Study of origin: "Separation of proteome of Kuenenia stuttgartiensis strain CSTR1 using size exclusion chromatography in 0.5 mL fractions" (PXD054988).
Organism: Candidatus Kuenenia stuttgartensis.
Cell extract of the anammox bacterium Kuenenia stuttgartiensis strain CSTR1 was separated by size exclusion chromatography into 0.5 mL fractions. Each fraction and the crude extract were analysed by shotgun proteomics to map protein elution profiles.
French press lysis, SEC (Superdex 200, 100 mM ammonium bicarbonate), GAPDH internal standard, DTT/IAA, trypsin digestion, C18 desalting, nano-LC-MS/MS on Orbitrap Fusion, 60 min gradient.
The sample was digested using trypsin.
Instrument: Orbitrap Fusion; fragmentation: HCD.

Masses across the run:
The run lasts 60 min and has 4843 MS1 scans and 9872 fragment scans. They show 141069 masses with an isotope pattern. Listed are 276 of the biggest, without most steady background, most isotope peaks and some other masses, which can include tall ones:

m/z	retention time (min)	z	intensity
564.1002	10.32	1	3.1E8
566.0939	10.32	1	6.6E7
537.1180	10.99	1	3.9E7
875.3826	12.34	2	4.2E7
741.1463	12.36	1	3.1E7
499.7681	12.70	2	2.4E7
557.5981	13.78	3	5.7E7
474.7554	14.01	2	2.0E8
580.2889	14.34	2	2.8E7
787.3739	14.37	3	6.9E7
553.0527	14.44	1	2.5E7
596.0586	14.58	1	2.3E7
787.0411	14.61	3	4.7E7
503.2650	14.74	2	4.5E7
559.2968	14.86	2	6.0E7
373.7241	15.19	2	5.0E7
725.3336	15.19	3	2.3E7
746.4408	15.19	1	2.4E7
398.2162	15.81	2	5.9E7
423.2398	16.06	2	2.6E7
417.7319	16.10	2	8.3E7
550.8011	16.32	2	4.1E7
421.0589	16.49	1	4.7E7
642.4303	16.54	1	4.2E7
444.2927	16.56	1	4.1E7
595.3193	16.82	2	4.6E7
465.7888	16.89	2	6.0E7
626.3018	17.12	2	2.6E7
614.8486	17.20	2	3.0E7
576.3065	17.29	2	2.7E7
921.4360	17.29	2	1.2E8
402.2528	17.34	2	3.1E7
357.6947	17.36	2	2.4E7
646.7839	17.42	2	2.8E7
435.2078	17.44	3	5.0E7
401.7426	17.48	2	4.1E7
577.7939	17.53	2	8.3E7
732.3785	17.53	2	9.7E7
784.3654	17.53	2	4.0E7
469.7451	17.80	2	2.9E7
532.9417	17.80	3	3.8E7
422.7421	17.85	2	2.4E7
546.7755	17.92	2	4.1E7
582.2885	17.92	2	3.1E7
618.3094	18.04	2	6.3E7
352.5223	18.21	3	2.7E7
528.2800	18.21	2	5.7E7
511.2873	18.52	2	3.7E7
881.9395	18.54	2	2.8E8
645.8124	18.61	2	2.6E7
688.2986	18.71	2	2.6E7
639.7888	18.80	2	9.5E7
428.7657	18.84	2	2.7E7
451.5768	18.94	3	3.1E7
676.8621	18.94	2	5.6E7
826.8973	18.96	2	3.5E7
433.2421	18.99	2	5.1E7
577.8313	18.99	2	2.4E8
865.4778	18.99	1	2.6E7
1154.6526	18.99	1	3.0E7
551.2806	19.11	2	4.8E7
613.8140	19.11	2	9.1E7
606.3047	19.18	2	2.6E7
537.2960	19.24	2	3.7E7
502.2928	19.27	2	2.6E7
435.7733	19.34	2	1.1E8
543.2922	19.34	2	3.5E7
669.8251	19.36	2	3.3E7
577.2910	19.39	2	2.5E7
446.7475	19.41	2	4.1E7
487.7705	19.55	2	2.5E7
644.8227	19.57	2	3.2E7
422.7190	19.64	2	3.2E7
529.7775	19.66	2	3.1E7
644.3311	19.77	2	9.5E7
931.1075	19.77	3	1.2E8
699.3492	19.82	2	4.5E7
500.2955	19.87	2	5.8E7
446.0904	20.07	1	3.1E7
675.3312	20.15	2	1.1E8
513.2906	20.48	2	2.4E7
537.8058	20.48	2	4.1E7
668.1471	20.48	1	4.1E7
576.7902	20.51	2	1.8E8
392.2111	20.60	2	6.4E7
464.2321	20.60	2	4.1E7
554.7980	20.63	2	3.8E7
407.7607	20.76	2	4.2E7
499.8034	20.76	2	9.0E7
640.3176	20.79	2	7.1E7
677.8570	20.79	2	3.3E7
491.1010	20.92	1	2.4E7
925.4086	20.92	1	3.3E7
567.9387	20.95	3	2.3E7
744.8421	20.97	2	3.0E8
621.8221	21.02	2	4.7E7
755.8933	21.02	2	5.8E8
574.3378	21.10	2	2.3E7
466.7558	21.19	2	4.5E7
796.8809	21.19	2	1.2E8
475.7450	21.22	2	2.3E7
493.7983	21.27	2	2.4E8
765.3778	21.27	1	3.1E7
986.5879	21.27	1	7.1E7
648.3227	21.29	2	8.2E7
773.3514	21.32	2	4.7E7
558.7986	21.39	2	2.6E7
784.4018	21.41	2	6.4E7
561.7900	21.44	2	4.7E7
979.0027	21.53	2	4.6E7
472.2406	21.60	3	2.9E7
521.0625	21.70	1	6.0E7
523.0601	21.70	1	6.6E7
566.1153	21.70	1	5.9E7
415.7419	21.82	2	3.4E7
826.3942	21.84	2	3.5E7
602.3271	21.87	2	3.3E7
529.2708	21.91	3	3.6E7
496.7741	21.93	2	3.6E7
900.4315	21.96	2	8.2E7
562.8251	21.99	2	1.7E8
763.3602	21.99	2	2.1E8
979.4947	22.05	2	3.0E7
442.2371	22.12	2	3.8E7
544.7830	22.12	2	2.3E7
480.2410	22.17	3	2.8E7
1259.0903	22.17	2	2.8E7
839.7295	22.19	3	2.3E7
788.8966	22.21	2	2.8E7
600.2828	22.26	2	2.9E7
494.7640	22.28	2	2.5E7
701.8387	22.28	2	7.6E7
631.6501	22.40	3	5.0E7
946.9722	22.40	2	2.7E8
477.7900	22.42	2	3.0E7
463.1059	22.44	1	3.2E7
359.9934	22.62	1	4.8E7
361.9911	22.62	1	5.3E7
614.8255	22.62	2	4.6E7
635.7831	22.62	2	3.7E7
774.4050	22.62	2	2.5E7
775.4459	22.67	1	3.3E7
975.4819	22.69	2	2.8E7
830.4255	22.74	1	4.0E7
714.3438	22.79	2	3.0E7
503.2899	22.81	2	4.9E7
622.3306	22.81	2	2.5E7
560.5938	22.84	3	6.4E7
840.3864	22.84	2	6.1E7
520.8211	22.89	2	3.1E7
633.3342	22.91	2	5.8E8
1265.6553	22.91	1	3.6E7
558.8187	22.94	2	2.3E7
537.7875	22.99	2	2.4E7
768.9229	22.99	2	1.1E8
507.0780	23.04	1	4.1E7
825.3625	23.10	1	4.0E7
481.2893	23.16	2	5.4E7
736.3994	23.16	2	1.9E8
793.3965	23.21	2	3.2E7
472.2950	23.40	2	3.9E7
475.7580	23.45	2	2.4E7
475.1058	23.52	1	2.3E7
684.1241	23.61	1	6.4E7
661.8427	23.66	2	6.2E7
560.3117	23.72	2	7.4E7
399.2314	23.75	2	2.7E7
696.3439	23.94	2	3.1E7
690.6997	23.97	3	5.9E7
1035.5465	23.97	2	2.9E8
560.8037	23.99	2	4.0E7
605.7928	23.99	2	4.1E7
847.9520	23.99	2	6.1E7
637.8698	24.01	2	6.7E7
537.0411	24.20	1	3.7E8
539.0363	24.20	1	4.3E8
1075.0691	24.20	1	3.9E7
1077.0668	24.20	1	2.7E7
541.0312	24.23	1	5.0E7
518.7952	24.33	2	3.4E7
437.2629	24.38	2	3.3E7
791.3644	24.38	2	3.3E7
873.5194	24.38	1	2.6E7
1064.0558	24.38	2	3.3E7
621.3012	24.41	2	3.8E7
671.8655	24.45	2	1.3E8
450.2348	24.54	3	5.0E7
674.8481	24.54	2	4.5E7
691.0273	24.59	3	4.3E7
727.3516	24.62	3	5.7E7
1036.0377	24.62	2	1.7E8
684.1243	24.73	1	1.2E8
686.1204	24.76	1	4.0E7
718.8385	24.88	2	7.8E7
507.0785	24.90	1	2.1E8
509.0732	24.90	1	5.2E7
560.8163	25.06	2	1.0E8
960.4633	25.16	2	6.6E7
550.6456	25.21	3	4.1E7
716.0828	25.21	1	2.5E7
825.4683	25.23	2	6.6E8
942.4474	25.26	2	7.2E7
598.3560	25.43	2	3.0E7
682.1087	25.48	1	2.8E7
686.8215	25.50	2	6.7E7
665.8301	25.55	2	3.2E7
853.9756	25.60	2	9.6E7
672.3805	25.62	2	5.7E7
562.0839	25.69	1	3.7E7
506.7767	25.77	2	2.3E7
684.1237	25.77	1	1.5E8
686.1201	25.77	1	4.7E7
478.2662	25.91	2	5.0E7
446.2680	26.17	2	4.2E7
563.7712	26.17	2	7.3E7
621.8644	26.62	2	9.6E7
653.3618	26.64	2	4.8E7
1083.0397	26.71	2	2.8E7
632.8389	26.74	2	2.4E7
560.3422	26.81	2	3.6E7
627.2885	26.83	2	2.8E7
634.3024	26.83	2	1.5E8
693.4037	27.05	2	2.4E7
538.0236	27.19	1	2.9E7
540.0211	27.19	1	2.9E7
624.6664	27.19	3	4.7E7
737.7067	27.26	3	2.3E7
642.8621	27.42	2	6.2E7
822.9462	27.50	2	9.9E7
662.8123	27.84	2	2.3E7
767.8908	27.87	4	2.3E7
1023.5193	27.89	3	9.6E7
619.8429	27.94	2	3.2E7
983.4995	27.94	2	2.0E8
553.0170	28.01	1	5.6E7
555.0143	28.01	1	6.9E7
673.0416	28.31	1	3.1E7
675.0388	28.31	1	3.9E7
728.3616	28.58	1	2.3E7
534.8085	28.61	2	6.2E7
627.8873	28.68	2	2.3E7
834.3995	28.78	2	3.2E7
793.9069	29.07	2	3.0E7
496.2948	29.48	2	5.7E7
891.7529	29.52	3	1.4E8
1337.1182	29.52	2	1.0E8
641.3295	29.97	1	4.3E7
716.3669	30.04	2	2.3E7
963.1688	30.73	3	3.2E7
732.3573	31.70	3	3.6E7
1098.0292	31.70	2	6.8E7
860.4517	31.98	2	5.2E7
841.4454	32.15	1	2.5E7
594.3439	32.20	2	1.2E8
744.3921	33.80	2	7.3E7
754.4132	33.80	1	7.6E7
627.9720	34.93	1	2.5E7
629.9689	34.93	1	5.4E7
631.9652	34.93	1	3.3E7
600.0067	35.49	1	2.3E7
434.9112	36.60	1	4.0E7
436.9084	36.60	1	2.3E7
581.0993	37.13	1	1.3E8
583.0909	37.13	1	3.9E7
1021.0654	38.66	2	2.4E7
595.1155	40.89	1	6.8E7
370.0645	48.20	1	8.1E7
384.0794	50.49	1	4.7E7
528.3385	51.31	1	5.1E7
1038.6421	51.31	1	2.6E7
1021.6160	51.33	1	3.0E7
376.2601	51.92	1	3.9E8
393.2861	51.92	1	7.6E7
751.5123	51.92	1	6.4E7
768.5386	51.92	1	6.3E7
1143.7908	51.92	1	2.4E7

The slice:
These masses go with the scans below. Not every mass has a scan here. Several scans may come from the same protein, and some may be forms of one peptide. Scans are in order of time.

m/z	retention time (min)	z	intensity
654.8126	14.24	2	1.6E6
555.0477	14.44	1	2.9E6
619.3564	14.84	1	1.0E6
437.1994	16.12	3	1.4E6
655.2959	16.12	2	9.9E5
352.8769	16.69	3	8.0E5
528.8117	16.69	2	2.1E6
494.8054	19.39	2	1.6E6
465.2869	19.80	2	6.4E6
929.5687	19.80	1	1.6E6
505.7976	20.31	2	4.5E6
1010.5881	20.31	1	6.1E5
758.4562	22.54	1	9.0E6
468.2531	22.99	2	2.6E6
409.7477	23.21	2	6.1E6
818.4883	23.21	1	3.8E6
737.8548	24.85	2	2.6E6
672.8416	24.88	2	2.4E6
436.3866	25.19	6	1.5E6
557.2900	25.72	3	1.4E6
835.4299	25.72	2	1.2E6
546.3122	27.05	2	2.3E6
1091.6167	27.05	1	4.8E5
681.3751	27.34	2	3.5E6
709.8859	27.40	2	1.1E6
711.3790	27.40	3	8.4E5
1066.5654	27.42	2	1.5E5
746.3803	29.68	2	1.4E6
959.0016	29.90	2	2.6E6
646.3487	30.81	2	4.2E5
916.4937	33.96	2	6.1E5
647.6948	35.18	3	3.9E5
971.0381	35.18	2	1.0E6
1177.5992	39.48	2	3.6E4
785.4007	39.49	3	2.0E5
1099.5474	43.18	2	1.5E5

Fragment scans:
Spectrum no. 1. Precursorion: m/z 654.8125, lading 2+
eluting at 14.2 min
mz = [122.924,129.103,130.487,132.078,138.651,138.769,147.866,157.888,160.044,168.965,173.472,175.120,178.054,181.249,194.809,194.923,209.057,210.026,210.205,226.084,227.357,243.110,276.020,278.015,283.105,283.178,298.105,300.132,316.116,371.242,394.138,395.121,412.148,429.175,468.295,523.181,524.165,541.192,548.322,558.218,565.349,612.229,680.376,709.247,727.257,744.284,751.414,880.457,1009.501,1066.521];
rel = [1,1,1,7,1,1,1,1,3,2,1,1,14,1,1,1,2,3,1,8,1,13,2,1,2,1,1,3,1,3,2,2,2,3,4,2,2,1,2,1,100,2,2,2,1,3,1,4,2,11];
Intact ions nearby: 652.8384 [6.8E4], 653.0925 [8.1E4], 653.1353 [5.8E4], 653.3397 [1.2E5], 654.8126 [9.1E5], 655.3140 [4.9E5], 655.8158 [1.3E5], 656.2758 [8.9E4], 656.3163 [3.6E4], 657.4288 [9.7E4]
Peptide: NQGEEADPPPVR
Match probability: 99%
Source protein: Ribonuclease G (rne, Q1PY04, Kuenenia stuttgartiensis)
Ion assignments:
- y1, 175.120
- y3, 371.242
- y4, 468.295
- y5, 565.349
- y6, 680.376
- y7, 751.414
- y8, 880.457
- y9, 1009.501
- y10, 1066.521
- b2, 243.110
- b3, 300.132
- b4, 429.175
- b5, 558.218
- b7, 744.284
- y5-17, 548.322
- b2-17, 226.084
- b3-17, 283.105
- b4-17, 412.148
- b5-17, 541.192
- b6-17, 612.229
- b7-17, 727.257
- int(GEE-18), 298.105
- int(GEE), 316.116

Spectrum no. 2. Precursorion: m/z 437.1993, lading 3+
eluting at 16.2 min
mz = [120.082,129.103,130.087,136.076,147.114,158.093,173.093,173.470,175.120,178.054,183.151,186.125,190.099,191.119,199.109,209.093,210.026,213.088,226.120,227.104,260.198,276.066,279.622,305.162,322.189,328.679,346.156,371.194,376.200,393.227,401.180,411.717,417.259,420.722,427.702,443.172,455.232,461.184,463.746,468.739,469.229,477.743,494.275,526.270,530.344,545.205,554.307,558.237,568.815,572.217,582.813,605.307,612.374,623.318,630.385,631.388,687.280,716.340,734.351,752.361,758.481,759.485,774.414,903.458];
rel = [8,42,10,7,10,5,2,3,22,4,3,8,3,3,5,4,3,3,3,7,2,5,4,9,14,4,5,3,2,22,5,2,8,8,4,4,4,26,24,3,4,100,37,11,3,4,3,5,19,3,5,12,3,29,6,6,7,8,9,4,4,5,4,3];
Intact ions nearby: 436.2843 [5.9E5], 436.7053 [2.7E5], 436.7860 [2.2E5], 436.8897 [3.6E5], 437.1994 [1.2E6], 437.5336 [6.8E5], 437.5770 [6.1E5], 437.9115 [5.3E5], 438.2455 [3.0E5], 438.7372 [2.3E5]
Peptide: GKC[Carbamidomethyl]DPEETAFR
Match probability: 99%
Source protein: Ribonuclease G (rne, Q1PY04, Kuenenia stuttgartiensis)
Ion assignments:
- y1, 175.120
- y2, 322.189
- y3, 393.227
- y4, 494.275
- y5, 623.318
- y6, 752.361
- b2, 186.125
- b3, 346.156
- b4, 461.184
- b5, 558.237
- b5^2, 279.622
- b6, 687.280
- y1-17, 158.093
- y2-17, 305.162
- y3-17, 376.200
- y5-18, 605.307
- y6-18, 734.351
- b4-18, 443.172
- imm F, 120.082
Further peaks fit a co-eluting peptide: NKYEDEINKR (3+, m/z 436.89): y3 417.259, y4 530.344, y6 774.414, y7 903.458

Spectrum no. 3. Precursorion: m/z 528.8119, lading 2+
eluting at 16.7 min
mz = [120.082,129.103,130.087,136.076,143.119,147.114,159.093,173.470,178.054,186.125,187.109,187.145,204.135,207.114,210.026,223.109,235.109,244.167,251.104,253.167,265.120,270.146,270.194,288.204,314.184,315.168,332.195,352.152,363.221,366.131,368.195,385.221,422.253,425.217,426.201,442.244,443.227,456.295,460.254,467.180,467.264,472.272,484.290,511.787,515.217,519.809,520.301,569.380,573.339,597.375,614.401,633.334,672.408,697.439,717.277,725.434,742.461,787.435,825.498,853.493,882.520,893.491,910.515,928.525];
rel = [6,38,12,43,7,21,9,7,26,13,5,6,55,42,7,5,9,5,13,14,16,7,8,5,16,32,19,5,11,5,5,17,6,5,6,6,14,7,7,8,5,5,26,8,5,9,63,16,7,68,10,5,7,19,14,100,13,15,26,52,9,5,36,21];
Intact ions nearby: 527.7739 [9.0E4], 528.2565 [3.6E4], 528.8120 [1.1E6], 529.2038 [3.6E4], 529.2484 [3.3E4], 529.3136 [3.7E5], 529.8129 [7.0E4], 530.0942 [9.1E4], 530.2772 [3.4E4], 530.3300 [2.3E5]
Peptide: IRDVLQQGK
Match probability: 99%
Source protein: Ribonuclease G (rne, Q1PY04, Kuenenia stuttgartiensis)
Ion assignments:
- y1, 147.114
- y2, 204.135
- y3, 332.195
- y4, 460.254
- y5, 573.339
- y6, 672.408
- y7, 787.435
- y8^2, 472.272
- b2, 270.194
- b3, 385.221
- b4, 484.290
- b5, 597.375
- b6, 725.434
- b6^2, 363.221
- b7, 853.493
- b8, 910.515
- y1-18, 129.103
- y1-17, 130.087
- y2-18, 186.125
- y2-17, 187.109
- y3-18, 314.184
- y3-17, 315.168
- y4-18, 442.244
- y4-17, 443.227
- b2-17, 253.167
- b3-17, 368.195
- b4-17, 467.264
- b8-17, 893.491
- a4, 456.295
- a5, 569.380
- a6, 697.439
- a7, 825.498
- a8, 882.520
- p-18^2, 519.809
- p-17^2, 520.301

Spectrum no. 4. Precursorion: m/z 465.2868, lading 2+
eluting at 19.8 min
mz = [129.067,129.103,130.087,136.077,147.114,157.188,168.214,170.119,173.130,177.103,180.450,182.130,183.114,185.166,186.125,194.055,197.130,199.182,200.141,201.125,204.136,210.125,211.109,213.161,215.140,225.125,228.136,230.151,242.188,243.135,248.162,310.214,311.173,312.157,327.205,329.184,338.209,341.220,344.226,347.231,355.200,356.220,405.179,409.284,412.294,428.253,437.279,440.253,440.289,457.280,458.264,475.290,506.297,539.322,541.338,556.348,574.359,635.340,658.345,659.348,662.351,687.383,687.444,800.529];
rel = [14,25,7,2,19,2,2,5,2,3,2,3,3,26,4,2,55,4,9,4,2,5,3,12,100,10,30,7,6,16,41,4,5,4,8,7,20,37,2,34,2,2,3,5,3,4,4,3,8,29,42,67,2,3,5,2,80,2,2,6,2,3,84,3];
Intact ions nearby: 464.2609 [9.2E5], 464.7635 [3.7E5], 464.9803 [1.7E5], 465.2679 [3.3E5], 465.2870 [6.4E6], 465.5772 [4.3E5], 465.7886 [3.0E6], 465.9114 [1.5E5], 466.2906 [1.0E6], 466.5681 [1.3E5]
Peptide: EILVQVTK
Match probability: 98%
Source protein: Ribonuclease G (rne, Q1PY04, Kuenenia stuttgartiensis)
Ion assignments:
- y1, 147.114
- y2, 248.162
- y3, 347.231
- y4, 475.290
- y5, 574.359
- y6, 687.444
- y6^2, 344.226
- y7, 800.529
- b2, 243.135
- b3, 356.220
- y1-18, 129.103
- y1-17, 130.087
- y2-18, 230.151
- y4-18, 457.280
- y4-17, 458.264
- y5-18, 556.348
- b2-18, 225.125
- b3-18, 338.209
- b4-18, 437.279
- a2, 215.140
- int(VT-28), 173.130
- int(VT-18), 183.114
- int(LV-28), 185.166
- int(VQ-28), 200.141
- int(VT), 201.125
- int(LV), 213.161
- int(VQ), 228.136
- int(QVT-18), 311.173
- int(VQV), 327.205
- int(QVT), 329.184
- int(LVQ), 341.220
- int(VQVT), 428.253
- int(LVQV), 440.289

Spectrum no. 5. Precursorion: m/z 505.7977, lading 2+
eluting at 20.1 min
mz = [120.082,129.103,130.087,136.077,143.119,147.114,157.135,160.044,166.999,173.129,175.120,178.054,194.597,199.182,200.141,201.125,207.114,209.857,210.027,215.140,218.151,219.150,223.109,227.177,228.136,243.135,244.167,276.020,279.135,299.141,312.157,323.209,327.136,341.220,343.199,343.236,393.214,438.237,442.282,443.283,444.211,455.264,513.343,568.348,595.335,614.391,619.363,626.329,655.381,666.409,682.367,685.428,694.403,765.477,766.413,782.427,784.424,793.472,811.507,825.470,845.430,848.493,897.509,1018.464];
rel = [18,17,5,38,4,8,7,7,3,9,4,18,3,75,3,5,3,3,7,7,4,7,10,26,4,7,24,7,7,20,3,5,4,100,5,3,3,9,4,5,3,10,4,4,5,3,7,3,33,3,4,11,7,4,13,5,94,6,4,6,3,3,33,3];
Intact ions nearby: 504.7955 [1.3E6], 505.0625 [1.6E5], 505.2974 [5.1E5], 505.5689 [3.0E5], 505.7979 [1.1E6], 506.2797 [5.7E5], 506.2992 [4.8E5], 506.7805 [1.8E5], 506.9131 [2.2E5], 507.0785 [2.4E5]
Peptide: ILESLNPPK
Match probability: 99%
Source protein: Ribonuclease G (rne, Q1PY04, Kuenenia stuttgartiensis)
Ion assignments:
- y1, 147.114
- y2, 244.167
- y3, 341.220
- y4, 455.264
- y4^2, 228.136
- y5, 568.348
- y6, 655.381
- y7, 784.424
- y8, 897.509
- b2, 227.177
- y1-18, 129.103
- y1-17, 130.087
- y3-18, 323.209
- y4-17, 438.237
- y7-18, 766.413
- a2, 199.182
- int(SL-28), 173.129
- int(SL), 201.125
- int(LE-28), 215.140
- int(LE), 243.135
- int(ESLN), 444.211

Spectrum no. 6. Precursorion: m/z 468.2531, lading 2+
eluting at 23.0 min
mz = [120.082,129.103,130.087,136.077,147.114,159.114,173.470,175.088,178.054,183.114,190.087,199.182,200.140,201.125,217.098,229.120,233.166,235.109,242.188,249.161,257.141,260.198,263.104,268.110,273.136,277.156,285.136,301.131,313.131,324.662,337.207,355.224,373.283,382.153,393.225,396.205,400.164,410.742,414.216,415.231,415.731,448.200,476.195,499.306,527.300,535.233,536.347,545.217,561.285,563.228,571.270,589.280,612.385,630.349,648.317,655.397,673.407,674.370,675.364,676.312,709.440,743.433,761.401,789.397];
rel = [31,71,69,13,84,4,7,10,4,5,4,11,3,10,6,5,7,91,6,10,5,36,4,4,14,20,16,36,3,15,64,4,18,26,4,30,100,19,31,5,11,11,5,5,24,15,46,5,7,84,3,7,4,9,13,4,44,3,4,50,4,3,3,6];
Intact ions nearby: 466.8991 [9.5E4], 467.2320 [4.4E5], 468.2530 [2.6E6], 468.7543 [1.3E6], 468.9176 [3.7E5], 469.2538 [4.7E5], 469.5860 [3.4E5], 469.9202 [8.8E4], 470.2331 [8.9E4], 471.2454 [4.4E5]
Peptide: DFHYLLK
Match probability: 99%
Source protein: Ribonuclease G (rne, Q1PY04, Kuenenia stuttgartiensis)
Ion assignments:
- y1, 147.114
- y2, 260.198
- y3, 373.283
- y4, 536.347
- y5, 673.407
- y5^2, 337.207
- y6^2, 410.742
- b2, 263.104
- b3, 400.164
- b4, 563.228
- b5, 676.312
- b6, 789.397
- y1-18, 129.103
- y1-17, 130.087
- y2-18, 242.188
- b3-18, 382.153
- b4-18, 545.217
- a2, 235.109
- a4, 535.233
- a5, 648.317
- a6, 761.401
- int(YL-28), 249.161
- int(FH-28), 257.141
- int(HY-28), 273.136
- int(YL), 277.156
- int(FH), 285.136
- int(HY), 301.131
- int(HYL), 414.216
- int(FHY), 448.200
- int(HYLL), 527.300
- int(FHYL), 561.285
- imm F, 120.082
- imm Y, 136.077

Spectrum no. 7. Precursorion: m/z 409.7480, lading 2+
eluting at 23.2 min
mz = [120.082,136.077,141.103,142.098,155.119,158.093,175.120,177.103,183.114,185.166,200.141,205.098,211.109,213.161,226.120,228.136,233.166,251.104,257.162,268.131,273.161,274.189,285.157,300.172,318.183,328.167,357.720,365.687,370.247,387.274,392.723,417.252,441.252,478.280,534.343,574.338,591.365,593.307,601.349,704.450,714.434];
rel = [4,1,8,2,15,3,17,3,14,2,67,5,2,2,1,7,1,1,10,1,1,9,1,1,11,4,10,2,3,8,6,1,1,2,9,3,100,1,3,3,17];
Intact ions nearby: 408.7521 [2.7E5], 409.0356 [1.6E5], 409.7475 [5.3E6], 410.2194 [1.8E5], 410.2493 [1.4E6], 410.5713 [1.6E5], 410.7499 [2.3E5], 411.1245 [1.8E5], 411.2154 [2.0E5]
Peptide: NIGFIVR
Match probability: 99%
Source protein: Ribonuclease G (rne, Q1PY04, Kuenenia stuttgartiensis)
Ion assignments:
- y1, 175.120
- y2, 274.189
- y3, 387.274
- y4, 534.343
- y5, 591.365
- y6, 704.450
- b2, 228.136
- b3, 285.157
- y1-17, 158.093
- y3-17, 370.247
- y5-17, 574.338
- b2-17, 211.109
- b3-17, 268.131
- a2, 200.141
- a3, 257.162
- int(GF-28), 177.103
- int(IV-28), 185.166
- int(GF), 205.098
- int(IV), 213.161
- int(IGF), 318.183
- int(GFIV), 417.252
- imm F, 120.082

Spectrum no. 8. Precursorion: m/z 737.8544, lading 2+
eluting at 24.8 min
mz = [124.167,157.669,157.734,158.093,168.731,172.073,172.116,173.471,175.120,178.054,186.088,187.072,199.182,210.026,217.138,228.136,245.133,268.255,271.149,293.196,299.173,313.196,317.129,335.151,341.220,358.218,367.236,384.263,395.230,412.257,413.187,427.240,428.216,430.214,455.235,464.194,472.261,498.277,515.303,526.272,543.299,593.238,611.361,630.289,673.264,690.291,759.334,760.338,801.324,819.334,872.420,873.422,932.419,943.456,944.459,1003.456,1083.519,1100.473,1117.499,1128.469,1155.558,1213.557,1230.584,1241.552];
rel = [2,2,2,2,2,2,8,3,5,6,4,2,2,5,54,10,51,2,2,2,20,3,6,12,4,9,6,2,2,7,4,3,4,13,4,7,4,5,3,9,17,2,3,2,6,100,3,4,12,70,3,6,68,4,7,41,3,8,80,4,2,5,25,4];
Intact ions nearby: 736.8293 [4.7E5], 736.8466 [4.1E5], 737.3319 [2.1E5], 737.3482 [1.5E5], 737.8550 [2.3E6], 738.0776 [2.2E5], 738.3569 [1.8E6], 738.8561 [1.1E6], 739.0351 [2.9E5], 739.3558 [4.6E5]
Peptide: MLINAIEPEEC[Carbamidomethyl]R
Match probability: 99%
Source protein: Ribonuclease G (rne, Q1PY04, Kuenenia stuttgartiensis)
Ion assignments:
- y1, 175.120
- y2, 335.151
- y3, 464.194
- y4, 593.238
- y5, 690.291
- y6, 819.334
- y7, 932.419
- y8, 1003.456
- y9, 1117.499
- y10, 1230.584
- b2, 245.133
- b3, 358.218
- b4, 472.261
- b5, 543.299
- y1-17, 158.093
- y5-17, 673.264
- y6-18, 801.324
- y9-17, 1100.473
- y10-17, 1213.557
- b4-17, 455.235
- b5-17, 526.272
- a2, 217.138
- a5, 515.303
- int(NA), 186.088
- int(IN), 228.136
- int(INA), 299.173
- int(LIN), 341.220
- int(LINA), 412.257
- int(NAIE), 428.216

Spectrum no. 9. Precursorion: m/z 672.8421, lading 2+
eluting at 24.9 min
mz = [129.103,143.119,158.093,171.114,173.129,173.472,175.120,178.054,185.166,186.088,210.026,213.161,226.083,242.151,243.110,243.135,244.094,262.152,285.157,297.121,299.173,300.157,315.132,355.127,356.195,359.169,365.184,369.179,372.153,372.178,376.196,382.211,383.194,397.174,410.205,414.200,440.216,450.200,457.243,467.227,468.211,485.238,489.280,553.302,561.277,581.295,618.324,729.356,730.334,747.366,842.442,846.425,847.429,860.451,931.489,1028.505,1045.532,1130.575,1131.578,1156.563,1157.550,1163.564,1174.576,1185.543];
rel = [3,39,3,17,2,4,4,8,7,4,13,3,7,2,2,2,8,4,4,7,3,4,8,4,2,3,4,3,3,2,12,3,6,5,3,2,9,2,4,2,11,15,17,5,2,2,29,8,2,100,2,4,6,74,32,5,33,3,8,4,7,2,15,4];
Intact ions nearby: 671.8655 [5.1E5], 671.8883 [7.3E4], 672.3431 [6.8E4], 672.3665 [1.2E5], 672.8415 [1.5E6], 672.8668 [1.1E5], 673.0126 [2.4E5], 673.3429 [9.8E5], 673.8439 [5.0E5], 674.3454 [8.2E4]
Peptide: GIENAIEEINSR
Match probability: 99%
Source protein: Ribonuclease G (rne, Q1PY04, Kuenenia stuttgartiensis)
Ion assignments:
- y1, 175.120
- y2, 262.152
- y3, 376.196
- y4, 489.280
- y5, 618.324
- y6, 747.366
- y7, 860.451
- y8, 931.489
- y9, 1045.532
- y10, 1174.576
- b2, 171.114
- b3, 300.157
- b4, 414.200
- b5, 485.238
- y1-17, 158.093
- y3-17, 359.169
- y6-18, 729.356
- y6-17, 730.334
- y6-18^2, 365.184
- y7-18, 842.442
- y8-18^2, 457.243
- y9-17, 1028.505
- y10-18, 1156.563
- y10-17, 1157.550
- b4-17, 397.174
- b5-18, 467.227
- b5-17, 468.211
- b6-17, 581.295
- a2, 143.119
- int(NA), 186.088
- int(EN-18), 226.083
- int(IE), 243.135
- int(EN), 244.094
- int(ENA-18), 297.121
- int(NAI), 299.173
- int(ENA), 315.132
- int(IEE), 372.178

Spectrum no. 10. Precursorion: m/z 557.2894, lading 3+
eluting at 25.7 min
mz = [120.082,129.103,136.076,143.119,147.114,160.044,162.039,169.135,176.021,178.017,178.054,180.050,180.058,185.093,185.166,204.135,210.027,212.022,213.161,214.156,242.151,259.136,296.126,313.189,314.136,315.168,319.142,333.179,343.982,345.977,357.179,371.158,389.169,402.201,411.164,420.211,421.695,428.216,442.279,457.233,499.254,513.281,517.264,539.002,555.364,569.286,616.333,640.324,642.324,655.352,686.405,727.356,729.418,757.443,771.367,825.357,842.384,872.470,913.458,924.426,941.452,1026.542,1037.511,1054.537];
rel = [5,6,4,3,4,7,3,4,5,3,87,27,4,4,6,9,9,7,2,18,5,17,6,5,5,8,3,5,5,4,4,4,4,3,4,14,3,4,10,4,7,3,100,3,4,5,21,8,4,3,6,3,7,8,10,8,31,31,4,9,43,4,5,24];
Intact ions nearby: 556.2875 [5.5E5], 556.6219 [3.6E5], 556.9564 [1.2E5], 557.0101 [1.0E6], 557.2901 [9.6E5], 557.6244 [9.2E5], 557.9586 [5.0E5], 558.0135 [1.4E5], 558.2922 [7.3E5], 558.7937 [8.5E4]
Peptide: NGFLHASDVLVPSEGK
Match probability: 99%
Source protein: Ribonuclease G (rne, Q1PY04, Kuenenia stuttgartiensis)
Ion assignments:
- y1, 147.114
- y2, 204.135
- y3, 333.179
- y4, 420.211
- y5, 517.264
- y5^2, 259.136
- y6, 616.333
- y7, 729.418
- b3, 319.142
- b5, 569.286
- b6, 640.324
- b7, 727.356
- b8, 842.384
- b8^2, 421.695
- b9, 941.452
- b10, 1054.537
- y1-18, 129.103
- y3-18, 315.168
- y4-18, 402.201
- y5-18, 499.254
- b8-17, 825.357
- b9-17, 924.426
- b10-17, 1037.511
- a9, 913.458
- a10, 1026.542
- int(PS), 185.093
- int(VL-28), 185.166
- int(VL), 213.161
- int(PSE-18), 296.126
- int(PSE), 314.136
- int(PSEG), 371.158
- int(HASD), 411.164
- imm F, 120.082

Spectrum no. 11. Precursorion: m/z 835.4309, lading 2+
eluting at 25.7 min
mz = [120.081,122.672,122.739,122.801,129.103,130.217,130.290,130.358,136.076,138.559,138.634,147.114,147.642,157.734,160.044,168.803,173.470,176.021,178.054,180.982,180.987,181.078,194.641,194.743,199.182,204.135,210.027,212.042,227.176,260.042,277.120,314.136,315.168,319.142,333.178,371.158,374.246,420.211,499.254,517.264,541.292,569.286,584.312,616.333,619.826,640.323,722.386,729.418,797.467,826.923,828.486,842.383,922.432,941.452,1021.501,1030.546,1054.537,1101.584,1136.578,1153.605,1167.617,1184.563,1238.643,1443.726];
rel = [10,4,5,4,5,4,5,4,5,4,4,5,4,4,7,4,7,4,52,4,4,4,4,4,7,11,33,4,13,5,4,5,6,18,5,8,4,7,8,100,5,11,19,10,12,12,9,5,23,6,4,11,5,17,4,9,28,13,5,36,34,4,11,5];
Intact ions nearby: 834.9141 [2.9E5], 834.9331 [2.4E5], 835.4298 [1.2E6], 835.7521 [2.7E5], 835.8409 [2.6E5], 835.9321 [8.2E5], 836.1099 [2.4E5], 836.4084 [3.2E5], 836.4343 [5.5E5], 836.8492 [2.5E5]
The same neutral mass as scan 10, at another charge and at about the same time. The peaks in common include scan 10's b10, y1, y2, y3, y4, y5, y6 and y7.
Peptide: NGFLHASDVLVPSEGK
Match probability: 99%
Source protein: Ribonuclease G (rne, Q1PY04, Kuenenia stuttgartiensis)
Ion assignments:
- y1, 147.114
- y2, 204.135
- y3, 333.178
- y4, 420.211
- y5, 517.264
- y6, 616.333
- y7, 729.418
- y8, 828.486
- y10, 1030.546
- y11, 1101.584
- y12, 1238.643
- y12^2, 619.826
- b3, 319.142
- b5, 569.286
- b6, 640.323
- b8, 842.383
- b9, 941.452
- b10, 1054.537
- b11, 1153.605
- y1-18, 129.103
- y3-18, 315.168
- y5-18, 499.254
- b11-17, 1136.578
- a5, 541.292
- p-17^2, 826.923
- int(PSE), 314.136
- int(PSEG), 371.158
- imm F, 120.081
Further peaks fit a co-eluting peptide: IIFEPGTDPNQAVIR (2+, m/z 835.45): b2 227.176, b3 374.246, y7 797.467, y11 1167.617, y13 1443.726

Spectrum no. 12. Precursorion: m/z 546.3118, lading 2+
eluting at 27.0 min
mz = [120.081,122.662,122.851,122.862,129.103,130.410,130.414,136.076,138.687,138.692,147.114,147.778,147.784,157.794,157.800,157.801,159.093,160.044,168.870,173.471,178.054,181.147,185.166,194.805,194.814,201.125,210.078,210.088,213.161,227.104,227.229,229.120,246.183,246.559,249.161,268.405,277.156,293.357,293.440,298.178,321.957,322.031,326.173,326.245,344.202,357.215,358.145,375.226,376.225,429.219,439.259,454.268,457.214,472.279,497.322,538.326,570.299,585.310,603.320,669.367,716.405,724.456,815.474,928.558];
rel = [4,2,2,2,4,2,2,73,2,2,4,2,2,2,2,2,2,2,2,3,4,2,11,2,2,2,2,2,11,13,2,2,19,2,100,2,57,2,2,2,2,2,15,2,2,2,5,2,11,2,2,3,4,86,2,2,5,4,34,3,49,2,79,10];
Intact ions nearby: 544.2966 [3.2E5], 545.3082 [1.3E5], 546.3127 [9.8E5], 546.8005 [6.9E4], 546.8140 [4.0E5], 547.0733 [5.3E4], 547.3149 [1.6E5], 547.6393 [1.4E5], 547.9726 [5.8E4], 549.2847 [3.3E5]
Peptide: YLVLMPEVK
Match probability: 99%
Source protein: Ribonuclease G (rne, Q1PY04, Kuenenia stuttgartiensis)
Ion assignments:
- y1, 147.114
- y2, 246.183
- y3, 375.226
- y4, 472.279
- y5, 603.320
- y6, 716.405
- y7, 815.474
- y8, 928.558
- b2, 277.156
- b3, 376.225
- y1-18, 129.103
- y3-18, 357.215
- y4-18, 454.268
- y5-18, 585.310
- a2, 249.161
- int(LV-28), 185.166
- int(EV-28), 201.125
- int(LV), 213.161
- int(PE), 227.104
- int(EV), 229.120
- int(PEV), 326.173
- int(LVL), 326.245
- int(VLM), 344.202
- int(MPE), 358.145
- int(MPEV), 457.214
- imm Y, 136.076

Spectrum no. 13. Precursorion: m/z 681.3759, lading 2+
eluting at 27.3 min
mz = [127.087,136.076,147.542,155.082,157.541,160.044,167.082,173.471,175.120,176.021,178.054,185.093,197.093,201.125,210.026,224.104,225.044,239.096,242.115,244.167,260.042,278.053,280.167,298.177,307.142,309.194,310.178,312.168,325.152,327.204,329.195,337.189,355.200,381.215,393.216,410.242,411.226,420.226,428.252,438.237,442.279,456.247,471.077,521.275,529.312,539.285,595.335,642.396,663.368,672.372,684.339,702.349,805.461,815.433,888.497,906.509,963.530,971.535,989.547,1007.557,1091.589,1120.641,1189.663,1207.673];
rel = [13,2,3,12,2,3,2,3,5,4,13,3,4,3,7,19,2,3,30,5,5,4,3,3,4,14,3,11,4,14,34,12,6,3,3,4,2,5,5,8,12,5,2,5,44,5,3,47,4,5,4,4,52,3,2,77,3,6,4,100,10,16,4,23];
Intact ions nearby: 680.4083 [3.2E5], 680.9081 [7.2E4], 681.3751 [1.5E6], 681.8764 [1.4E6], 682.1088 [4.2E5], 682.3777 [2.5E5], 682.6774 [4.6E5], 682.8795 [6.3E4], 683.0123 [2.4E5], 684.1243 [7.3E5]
Peptide: GPSLTTYISLPGR
Match probability: 99%
Source protein: Ribonuclease G (rne, Q1PY04, Kuenenia stuttgartiensis)
Ion assignments:
- y1, 175.120
- y3, 329.195
- y4, 442.279
- y5, 529.312
- y6, 642.396
- y7, 805.461
- y8, 906.509
- y9, 1007.557
- y10, 1120.641
- y11, 1207.673
- b2, 155.082
- b3, 242.115
- b4, 355.200
- b5, 456.247
- y3-17, 312.168
- y8-18, 888.497
- y9-18, 989.547
- y11-18, 1189.663
- y11-18^2, 595.335
- b3-18, 224.104
- b4-18, 337.189
- b5-18, 438.237
- b6-18, 539.285
- b7-18, 702.349
- b8-18, 815.433
- a2, 127.087
- a4, 327.204
- a5, 428.252
- p-18^2, 672.372
- int(PS-18), 167.082
- int(PS), 185.093
- int(SL), 201.125
- int(PSL-18), 280.167
- int(PSL), 298.177
- imm Y, 136.076

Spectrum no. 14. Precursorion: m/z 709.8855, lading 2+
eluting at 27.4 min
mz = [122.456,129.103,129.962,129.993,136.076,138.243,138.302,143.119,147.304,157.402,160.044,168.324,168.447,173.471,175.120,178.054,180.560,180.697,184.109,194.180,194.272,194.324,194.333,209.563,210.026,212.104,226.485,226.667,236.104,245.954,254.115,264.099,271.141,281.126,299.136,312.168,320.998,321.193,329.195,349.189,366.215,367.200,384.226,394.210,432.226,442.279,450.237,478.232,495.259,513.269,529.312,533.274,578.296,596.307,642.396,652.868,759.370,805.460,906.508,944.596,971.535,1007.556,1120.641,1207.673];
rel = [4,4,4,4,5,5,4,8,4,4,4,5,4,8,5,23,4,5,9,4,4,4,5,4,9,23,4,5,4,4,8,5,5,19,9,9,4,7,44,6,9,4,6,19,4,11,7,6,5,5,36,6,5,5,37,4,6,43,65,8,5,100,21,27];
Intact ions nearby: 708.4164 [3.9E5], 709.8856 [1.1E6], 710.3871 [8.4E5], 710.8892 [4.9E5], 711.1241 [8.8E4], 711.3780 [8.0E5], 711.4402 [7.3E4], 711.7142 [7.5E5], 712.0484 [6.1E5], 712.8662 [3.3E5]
Against scan 13, the neutral mass is about 57.02 Da heavier. The peaks in common include scan 13's y4, y5, y6, y7, y8, y9, y10 and y11. Shifted by that mass: that scan's b2 to 212.104, b3 to 299.136, b5 to 513.269.
Peptide: [Carbamidomethyl]-GPSLTTYISLPGR
Match probability: 85%
Source protein: Ribonuclease G (rne, Q1PY04, Kuenenia stuttgartiensis)
Ion assignments:
- y1, 175.120
- y3, 329.195
- y4, 442.279
- y5, 529.312
- y6, 642.396
- y7, 805.460
- y8, 906.508
- y9, 1007.556
- y10, 1120.641
- y11, 1207.673
- y12^2, 652.868
- b2, 212.104
- b3, 299.136
- b5, 513.269
- y3-17, 312.168
- b3-18, 281.126
- b4-18, 394.210
- b5-18, 495.259
- b6-18, 596.307
- b7-18, 759.370
- a2, 184.109
- a3, 271.141
- imm Y, 136.076

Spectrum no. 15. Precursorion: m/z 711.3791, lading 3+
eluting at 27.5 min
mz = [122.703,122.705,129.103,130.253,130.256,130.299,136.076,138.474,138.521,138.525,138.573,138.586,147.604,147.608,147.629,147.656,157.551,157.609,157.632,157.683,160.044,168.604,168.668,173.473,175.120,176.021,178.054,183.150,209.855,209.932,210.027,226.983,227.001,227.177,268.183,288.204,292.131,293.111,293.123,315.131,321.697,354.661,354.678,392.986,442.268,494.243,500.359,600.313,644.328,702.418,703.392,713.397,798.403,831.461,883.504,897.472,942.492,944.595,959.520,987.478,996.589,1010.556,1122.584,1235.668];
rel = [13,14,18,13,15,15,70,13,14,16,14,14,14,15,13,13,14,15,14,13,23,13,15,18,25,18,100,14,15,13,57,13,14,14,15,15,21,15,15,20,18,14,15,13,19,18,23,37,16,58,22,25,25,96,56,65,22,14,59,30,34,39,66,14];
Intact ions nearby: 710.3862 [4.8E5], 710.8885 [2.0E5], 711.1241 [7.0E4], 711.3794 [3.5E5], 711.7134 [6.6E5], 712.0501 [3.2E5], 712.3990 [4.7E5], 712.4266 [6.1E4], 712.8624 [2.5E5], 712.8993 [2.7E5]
Peptide: SKEIDAPGVIYQESDLVIR
Match probability: 99%
Source protein: Ribonuclease G (rne, Q1PY04, Kuenenia stuttgartiensis)
Ion assignments:
- y1, 175.120
- y2, 288.204
- y4, 500.359
- y6, 702.418
- y7, 831.461
- y8, 959.520
- y9, 1122.584
- y10, 1235.668
- b6, 644.328
- b8, 798.403
- b9, 897.472
- b10, 1010.556
- y8-17, 942.492
- imm Y, 136.076

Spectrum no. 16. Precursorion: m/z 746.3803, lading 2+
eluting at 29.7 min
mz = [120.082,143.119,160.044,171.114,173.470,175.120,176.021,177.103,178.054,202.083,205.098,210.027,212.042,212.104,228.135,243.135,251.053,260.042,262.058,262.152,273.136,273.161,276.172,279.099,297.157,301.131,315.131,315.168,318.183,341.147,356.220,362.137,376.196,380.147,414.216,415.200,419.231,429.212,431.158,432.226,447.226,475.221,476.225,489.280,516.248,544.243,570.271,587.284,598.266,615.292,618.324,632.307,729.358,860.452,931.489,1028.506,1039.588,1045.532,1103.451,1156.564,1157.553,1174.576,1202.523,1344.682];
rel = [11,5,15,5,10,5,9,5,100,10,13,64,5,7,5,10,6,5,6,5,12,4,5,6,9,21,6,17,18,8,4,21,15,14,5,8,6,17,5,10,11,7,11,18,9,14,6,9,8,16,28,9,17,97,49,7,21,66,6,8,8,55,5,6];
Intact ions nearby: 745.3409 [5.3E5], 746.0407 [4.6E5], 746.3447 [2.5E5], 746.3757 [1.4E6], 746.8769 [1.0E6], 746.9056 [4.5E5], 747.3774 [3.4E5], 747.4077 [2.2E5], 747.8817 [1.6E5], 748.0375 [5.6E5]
Relative to scan 9, this peptide measures about 147.08 Da heavier. The peaks in common include scan 9's y2, y3, y4, y5, y7, y8, y9 and y10. Shifted by that mass: scan 9's b2 to 318.183 (b3 here), b3 to 447.226 (b4 here), b5 to 632.307 (b6 here).
Peptide: FGIENAIEEINSR
Match probability: 90%
Source protein: Ribonuclease G (rne, Q1PY04, Kuenenia stuttgartiensis)
Ion assignments:
- y1, 175.120
- y2, 262.152
- y3, 376.196
- y4, 489.280
- y5, 618.324
- y7, 860.452
- y8, 931.489
- y9, 1045.532
- y10, 1174.576
- y12, 1344.682
- b2, 205.098
- b3, 318.183
- b4, 447.226
- b6, 632.307
- y6-18, 729.358
- y9-17, 1028.506
- y10-18, 1156.564
- y10-17, 1157.553
- b4-18, 429.212
- b5-17, 544.243
- a2, 177.103
- a4, 419.231
- int(GI-28), 143.119
- int(GI), 171.114
- int(NS), 202.083
- int(IN), 228.135
- int(IE), 243.135
- int(INS-18), 297.157
- int(ENA), 315.131
- int(INS), 315.168
- imm F, 120.082

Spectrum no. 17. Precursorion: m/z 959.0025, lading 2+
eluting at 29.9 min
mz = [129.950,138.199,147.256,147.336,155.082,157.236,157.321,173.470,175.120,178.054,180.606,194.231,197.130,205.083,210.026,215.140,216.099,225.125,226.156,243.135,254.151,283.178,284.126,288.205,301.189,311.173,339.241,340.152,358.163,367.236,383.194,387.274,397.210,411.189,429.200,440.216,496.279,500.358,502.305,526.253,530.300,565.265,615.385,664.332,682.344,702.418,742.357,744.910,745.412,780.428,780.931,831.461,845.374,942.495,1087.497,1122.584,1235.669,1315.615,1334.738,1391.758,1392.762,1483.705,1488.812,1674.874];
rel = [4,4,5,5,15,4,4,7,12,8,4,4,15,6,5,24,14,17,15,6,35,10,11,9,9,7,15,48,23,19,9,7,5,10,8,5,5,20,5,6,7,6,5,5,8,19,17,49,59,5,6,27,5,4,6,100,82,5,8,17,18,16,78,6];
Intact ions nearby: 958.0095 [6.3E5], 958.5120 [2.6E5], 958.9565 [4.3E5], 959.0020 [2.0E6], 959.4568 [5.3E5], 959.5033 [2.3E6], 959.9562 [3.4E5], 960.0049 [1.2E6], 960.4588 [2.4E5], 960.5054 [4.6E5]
Compared with scan 15, this peptide measures about 215.13 Da lighter. Shared peaks include that scan's y1, y2, y4, y6, y7, y9 and y10. Moved by the same mass: scan 15's b6 to 429.200 (b4 here), b9 to 682.344 (b7 here).
Peptide: EIDAPGVIYQESDLVIR
Match probability: 99%
Source protein: Ribonuclease G (rne, Q1PY04, Kuenenia stuttgartiensis)
Ion assignments:
- y1, 175.120
- y2, 288.205
- y3, 387.274
- y4, 500.358
- y5, 615.385
- y6, 702.418
- y7, 831.461
- y9, 1122.584
- y10, 1235.669
- y11, 1334.738
- y12, 1391.758
- y13, 1488.812
- y13^2, 744.910
- y14^2, 780.428
- y15, 1674.874
- b2, 243.135
- b3, 358.163
- b4, 429.200
- b5, 526.253
- b7, 682.344
- y8-17, 942.495
- b2-18, 225.125
- b3-18, 340.152
- b4-18, 411.189
- b6-18, 565.265
- b7-18, 664.332
- a2, 215.140
- int(PG), 155.082
- int(PGV), 254.151
- int(DAP), 284.126
- int(PGVI), 367.236
- int(IDAP), 397.210
- int(PGVIY), 530.300
- y13^2 M+1, 745.412
- y14^2 M+1, 780.931
- y12 M+1, 1392.762

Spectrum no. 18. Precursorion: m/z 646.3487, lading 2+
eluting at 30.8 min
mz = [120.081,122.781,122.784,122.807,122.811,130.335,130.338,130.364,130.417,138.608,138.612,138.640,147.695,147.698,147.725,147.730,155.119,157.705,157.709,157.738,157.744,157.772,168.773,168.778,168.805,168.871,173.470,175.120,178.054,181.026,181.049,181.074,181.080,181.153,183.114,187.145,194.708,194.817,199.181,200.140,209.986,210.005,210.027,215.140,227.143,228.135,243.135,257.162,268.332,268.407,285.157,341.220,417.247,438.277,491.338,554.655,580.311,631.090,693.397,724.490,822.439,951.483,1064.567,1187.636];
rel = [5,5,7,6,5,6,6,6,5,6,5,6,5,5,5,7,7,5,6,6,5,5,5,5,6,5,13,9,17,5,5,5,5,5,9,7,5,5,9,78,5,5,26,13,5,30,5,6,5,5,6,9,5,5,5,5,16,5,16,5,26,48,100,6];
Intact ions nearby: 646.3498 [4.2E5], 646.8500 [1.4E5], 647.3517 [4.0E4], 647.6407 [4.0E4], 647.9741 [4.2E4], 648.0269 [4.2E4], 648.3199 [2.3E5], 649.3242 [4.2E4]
Peptide: NILEELYIER
Match probability: 99%
Source protein: Ribonuclease G (rne, Q1PY04, Kuenenia stuttgartiensis)
Ion assignments:
- y1, 175.120
- y3, 417.247
- y4, 580.311
- y5, 693.397
- y6, 822.439
- y7, 951.483
- y8, 1064.567
- b2, 228.135
- b3, 341.220
- a2, 200.140
- int(LE-28), 215.140
- int(LE), 243.135

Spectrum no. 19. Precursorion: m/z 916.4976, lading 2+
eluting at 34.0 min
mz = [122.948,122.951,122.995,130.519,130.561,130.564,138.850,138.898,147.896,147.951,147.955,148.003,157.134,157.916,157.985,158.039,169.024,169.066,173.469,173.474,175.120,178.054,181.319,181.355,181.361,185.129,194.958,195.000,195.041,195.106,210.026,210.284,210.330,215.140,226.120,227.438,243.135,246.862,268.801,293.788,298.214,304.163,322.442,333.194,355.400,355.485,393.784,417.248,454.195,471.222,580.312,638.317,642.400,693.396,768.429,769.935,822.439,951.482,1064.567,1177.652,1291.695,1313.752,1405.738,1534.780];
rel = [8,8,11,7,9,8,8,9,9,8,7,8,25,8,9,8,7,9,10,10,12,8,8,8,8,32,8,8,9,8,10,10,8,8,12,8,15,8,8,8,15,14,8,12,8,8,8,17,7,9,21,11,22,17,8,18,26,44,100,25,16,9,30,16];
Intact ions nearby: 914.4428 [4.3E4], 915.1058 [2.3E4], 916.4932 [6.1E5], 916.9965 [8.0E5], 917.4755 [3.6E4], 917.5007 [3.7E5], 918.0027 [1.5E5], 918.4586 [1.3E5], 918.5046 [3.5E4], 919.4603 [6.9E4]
Against scan 18, this peptide measures about 540.30 Da heavier. Recurring here: that scan's y1, y3, y4, y5, y6, y7 and y8. Shifted by that mass: scan 18's b2 to 768.429 (b7 here).
Peptide: AILENNILEELYIER
Match probability: 99%
Source protein: Ribonuclease G (rne, Q1PY04, Kuenenia stuttgartiensis)
Ion assignments:
- y1, 175.120
- y2, 304.163
- y3, 417.248
- y4, 580.312
- y5, 693.396
- y6, 822.439
- y7, 951.482
- y8, 1064.567
- y9, 1177.652
- y10, 1291.695
- y11, 1405.738
- y12, 1534.780
- b2, 185.129
- b3, 298.214
- b7, 768.429
- b6-17, 638.317
- a2, 157.134
- int(LE-28), 215.140
- int(LE), 243.135
- int(LENN), 471.222

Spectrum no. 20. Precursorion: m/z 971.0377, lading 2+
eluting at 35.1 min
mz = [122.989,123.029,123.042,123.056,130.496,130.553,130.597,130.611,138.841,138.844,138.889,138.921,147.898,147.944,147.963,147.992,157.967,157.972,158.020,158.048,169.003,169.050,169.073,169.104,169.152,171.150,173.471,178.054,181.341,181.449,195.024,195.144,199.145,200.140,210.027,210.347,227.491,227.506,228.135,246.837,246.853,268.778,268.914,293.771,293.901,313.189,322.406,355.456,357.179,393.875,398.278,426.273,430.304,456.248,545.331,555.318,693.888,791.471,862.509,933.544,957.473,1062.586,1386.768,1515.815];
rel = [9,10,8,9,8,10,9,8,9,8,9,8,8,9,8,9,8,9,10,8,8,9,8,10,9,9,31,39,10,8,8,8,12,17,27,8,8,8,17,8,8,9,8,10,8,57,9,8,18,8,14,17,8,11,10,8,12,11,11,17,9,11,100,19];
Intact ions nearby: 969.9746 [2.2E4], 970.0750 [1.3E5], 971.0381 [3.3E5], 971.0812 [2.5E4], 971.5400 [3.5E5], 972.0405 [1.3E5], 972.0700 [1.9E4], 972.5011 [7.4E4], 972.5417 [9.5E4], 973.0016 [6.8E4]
Peptide: VVNIEPNLEAAFVDIGLK
Match probability: 99%
Source protein: Ribonuclease G (rne, Q1PY04, Kuenenia stuttgartiensis)
Ion assignments:
- y4, 430.304
- y5, 545.331
- y7, 791.471
- y8, 862.509
- y9, 933.544
- y10, 1062.586
- y13, 1386.768
- y13^2, 693.888
- y14, 1515.815
- b2, 199.145
- b3, 313.189
- b4, 426.273
- b5, 555.318
- a2, 171.150
- a4, 398.278
- int(NIE), 357.179
- int(VNIE), 456.248

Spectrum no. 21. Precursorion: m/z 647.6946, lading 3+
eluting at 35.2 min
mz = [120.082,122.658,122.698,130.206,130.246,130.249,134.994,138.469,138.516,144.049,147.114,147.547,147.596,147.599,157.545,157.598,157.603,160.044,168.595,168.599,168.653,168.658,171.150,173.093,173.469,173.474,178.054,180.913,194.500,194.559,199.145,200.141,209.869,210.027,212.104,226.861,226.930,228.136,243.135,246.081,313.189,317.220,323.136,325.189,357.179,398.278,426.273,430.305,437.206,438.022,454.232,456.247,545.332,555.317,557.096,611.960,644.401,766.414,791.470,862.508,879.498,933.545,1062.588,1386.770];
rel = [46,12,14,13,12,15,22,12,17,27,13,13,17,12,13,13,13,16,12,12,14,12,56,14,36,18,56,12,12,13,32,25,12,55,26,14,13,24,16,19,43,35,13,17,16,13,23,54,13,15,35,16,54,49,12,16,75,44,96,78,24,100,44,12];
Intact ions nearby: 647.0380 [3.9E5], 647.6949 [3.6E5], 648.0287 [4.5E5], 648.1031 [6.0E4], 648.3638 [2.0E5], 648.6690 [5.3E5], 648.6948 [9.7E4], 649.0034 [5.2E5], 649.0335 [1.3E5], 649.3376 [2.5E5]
Same neutral mass as scan 20, in a different charge state and at about the same time. Shared peaks include that scan's b5, y4, y5, y7, y8, y9, y10 and y13.
Peptide: VVNIEPNLEAAFVDIGLK
Match probability: 99%
Source protein: Ribonuclease G (rne, Q1PY04, Kuenenia stuttgartiensis)
Ion assignments:
- y1, 147.114
- y3, 317.220
- y4, 430.305
- y5, 545.332
- y6, 644.401
- y7, 791.470
- y8, 862.508
- y9, 933.545
- y10, 1062.588
- y13, 1386.770
- b2, 199.145
- b3, 313.189
- b4, 426.273
- b5, 555.317
- b7, 766.414
- b8, 879.498
- a2, 171.150
- a4, 398.278
- int(NI-28), 200.141
- int(PN), 212.104
- int(NI), 228.136
- int(IE), 243.135
- int(PNL), 325.189
- int(NIE), 357.179
- int(NIEP), 454.232
- int(VNIE), 456.247
- imm F, 120.082

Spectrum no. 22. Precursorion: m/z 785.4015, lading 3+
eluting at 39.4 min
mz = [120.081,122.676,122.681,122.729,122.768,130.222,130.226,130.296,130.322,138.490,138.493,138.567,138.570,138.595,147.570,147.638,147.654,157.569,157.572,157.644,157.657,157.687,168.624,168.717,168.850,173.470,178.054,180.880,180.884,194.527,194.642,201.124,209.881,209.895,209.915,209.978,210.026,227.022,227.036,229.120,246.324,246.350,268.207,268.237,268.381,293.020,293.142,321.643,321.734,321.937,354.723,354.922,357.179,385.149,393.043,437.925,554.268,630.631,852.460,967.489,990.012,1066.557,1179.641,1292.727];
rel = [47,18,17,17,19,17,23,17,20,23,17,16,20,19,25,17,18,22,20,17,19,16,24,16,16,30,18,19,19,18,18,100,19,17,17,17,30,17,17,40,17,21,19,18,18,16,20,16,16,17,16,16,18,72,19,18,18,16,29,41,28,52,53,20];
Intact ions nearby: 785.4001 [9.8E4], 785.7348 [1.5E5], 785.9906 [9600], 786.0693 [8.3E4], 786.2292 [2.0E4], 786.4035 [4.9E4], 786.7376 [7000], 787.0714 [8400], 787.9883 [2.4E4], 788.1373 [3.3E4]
Peptide: DIFSQDINEIIVDSESVFKR
Match probability: 90%
Source protein: Ribonuclease G (rne, Q1PY04, Kuenenia stuttgartiensis)
Ion assignments:
- y7, 852.460
- y8, 967.489
- y9, 1066.557
- y10, 1179.641
- y11, 1292.727
- y17^2, 990.012
- b2, 229.120
- a2, 201.124
- int(QDI), 357.179
- imm F, 120.081

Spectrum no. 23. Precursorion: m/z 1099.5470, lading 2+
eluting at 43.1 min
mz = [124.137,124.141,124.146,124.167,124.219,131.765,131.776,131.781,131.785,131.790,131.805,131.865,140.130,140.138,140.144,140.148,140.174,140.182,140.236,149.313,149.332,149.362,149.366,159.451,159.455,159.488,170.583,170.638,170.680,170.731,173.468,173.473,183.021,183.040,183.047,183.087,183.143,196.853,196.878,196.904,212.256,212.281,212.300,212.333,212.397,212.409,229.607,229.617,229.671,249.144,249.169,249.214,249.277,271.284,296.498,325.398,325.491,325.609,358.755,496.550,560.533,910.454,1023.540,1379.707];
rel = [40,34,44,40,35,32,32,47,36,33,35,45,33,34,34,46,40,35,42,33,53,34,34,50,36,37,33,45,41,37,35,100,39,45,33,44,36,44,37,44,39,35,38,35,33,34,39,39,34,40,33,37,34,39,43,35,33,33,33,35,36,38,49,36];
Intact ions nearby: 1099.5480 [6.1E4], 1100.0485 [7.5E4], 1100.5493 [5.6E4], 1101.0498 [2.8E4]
Peptide: DIFSQDINEIIVDSESVFK
Match probability: 60%
Source protein: Ribonuclease G (rne, Q1PY04, Kuenenia stuttgartiensis), if the peptide is right
Ion assignments:
- y8, 910.454
- y9, 1023.540
- y12, 1379.707

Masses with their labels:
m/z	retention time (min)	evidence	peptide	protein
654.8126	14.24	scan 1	NQGEEADPPPVR	rne
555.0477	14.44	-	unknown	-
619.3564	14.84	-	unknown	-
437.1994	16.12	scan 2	GKC[Carbamidomethyl]DPEETAFR	rne
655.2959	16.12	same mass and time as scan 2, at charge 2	GKC[Carbamidomethyl]DPEETAFR	rne
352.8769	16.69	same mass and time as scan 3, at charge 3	IRDVLQQGK	rne
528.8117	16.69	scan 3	IRDVLQQGK	rne
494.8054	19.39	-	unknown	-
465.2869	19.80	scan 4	EILVQVTK	rne
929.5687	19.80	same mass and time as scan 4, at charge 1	EILVQVTK	rne
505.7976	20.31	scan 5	ILESLNPPK	rne
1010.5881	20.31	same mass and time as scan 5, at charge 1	ILESLNPPK	rne
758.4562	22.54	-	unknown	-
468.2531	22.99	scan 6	DFHYLLK	rne
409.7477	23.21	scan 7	NIGFIVR	rne
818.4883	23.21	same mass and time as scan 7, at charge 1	NIGFIVR	rne
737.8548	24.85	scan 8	MLINAIEPEEC[Carbamidomethyl]R	rne
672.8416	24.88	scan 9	GIENAIEEINSR	rne
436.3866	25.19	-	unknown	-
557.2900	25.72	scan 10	NGFLHASDVLVPSEGK	rne
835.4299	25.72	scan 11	NGFLHASDVLVPSEGK	rne
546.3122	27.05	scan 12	YLVLMPEVK	rne
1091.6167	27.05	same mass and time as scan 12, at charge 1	YLVLMPEVK	rne
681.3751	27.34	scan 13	GPSLTTYISLPGR	rne
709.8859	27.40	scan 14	[Carbamidomethyl]-GPSLTTYISLPGR	rne
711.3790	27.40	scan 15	SKEIDAPGVIYQESDLVIR	rne
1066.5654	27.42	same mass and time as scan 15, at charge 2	SKEIDAPGVIYQESDLVIR	rne
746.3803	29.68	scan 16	FGIENAIEEINSR	rne
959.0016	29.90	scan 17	EIDAPGVIYQESDLVIR	rne
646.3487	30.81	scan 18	NILEELYIER	rne
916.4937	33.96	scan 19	AILENNILEELYIER	rne
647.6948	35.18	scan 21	VVNIEPNLEAAFVDIGLK	rne
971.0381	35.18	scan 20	VVNIEPNLEAAFVDIGLK	rne
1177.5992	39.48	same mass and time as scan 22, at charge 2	DIFSQDINEIIVDSESVFKR	rne
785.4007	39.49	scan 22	DIFSQDINEIIVDSESVFKR	rne
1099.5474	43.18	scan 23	DIFSQDINEIIVDSESVFK (uncertain)	rne, if the peptide is right

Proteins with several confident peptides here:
- Scans 1, 2, 3, 4, 5, 6, 7, 8, 9, 10, 11, 12, 13, 14, 15, 16, 17, 18, 19, 20, 21 and 22: 19 peptides of Ribonuclease G (rne, Q1PY04, Kuenenia stuttgartiensis). These scans cover residues 11-22, 24-38, 53-70, 72-99, 103-119, 126-147, 167-182, 196-202, 211-229, 233-252, 281-293 and 323-333 of its 509 residues. Scan 23 may belong here too.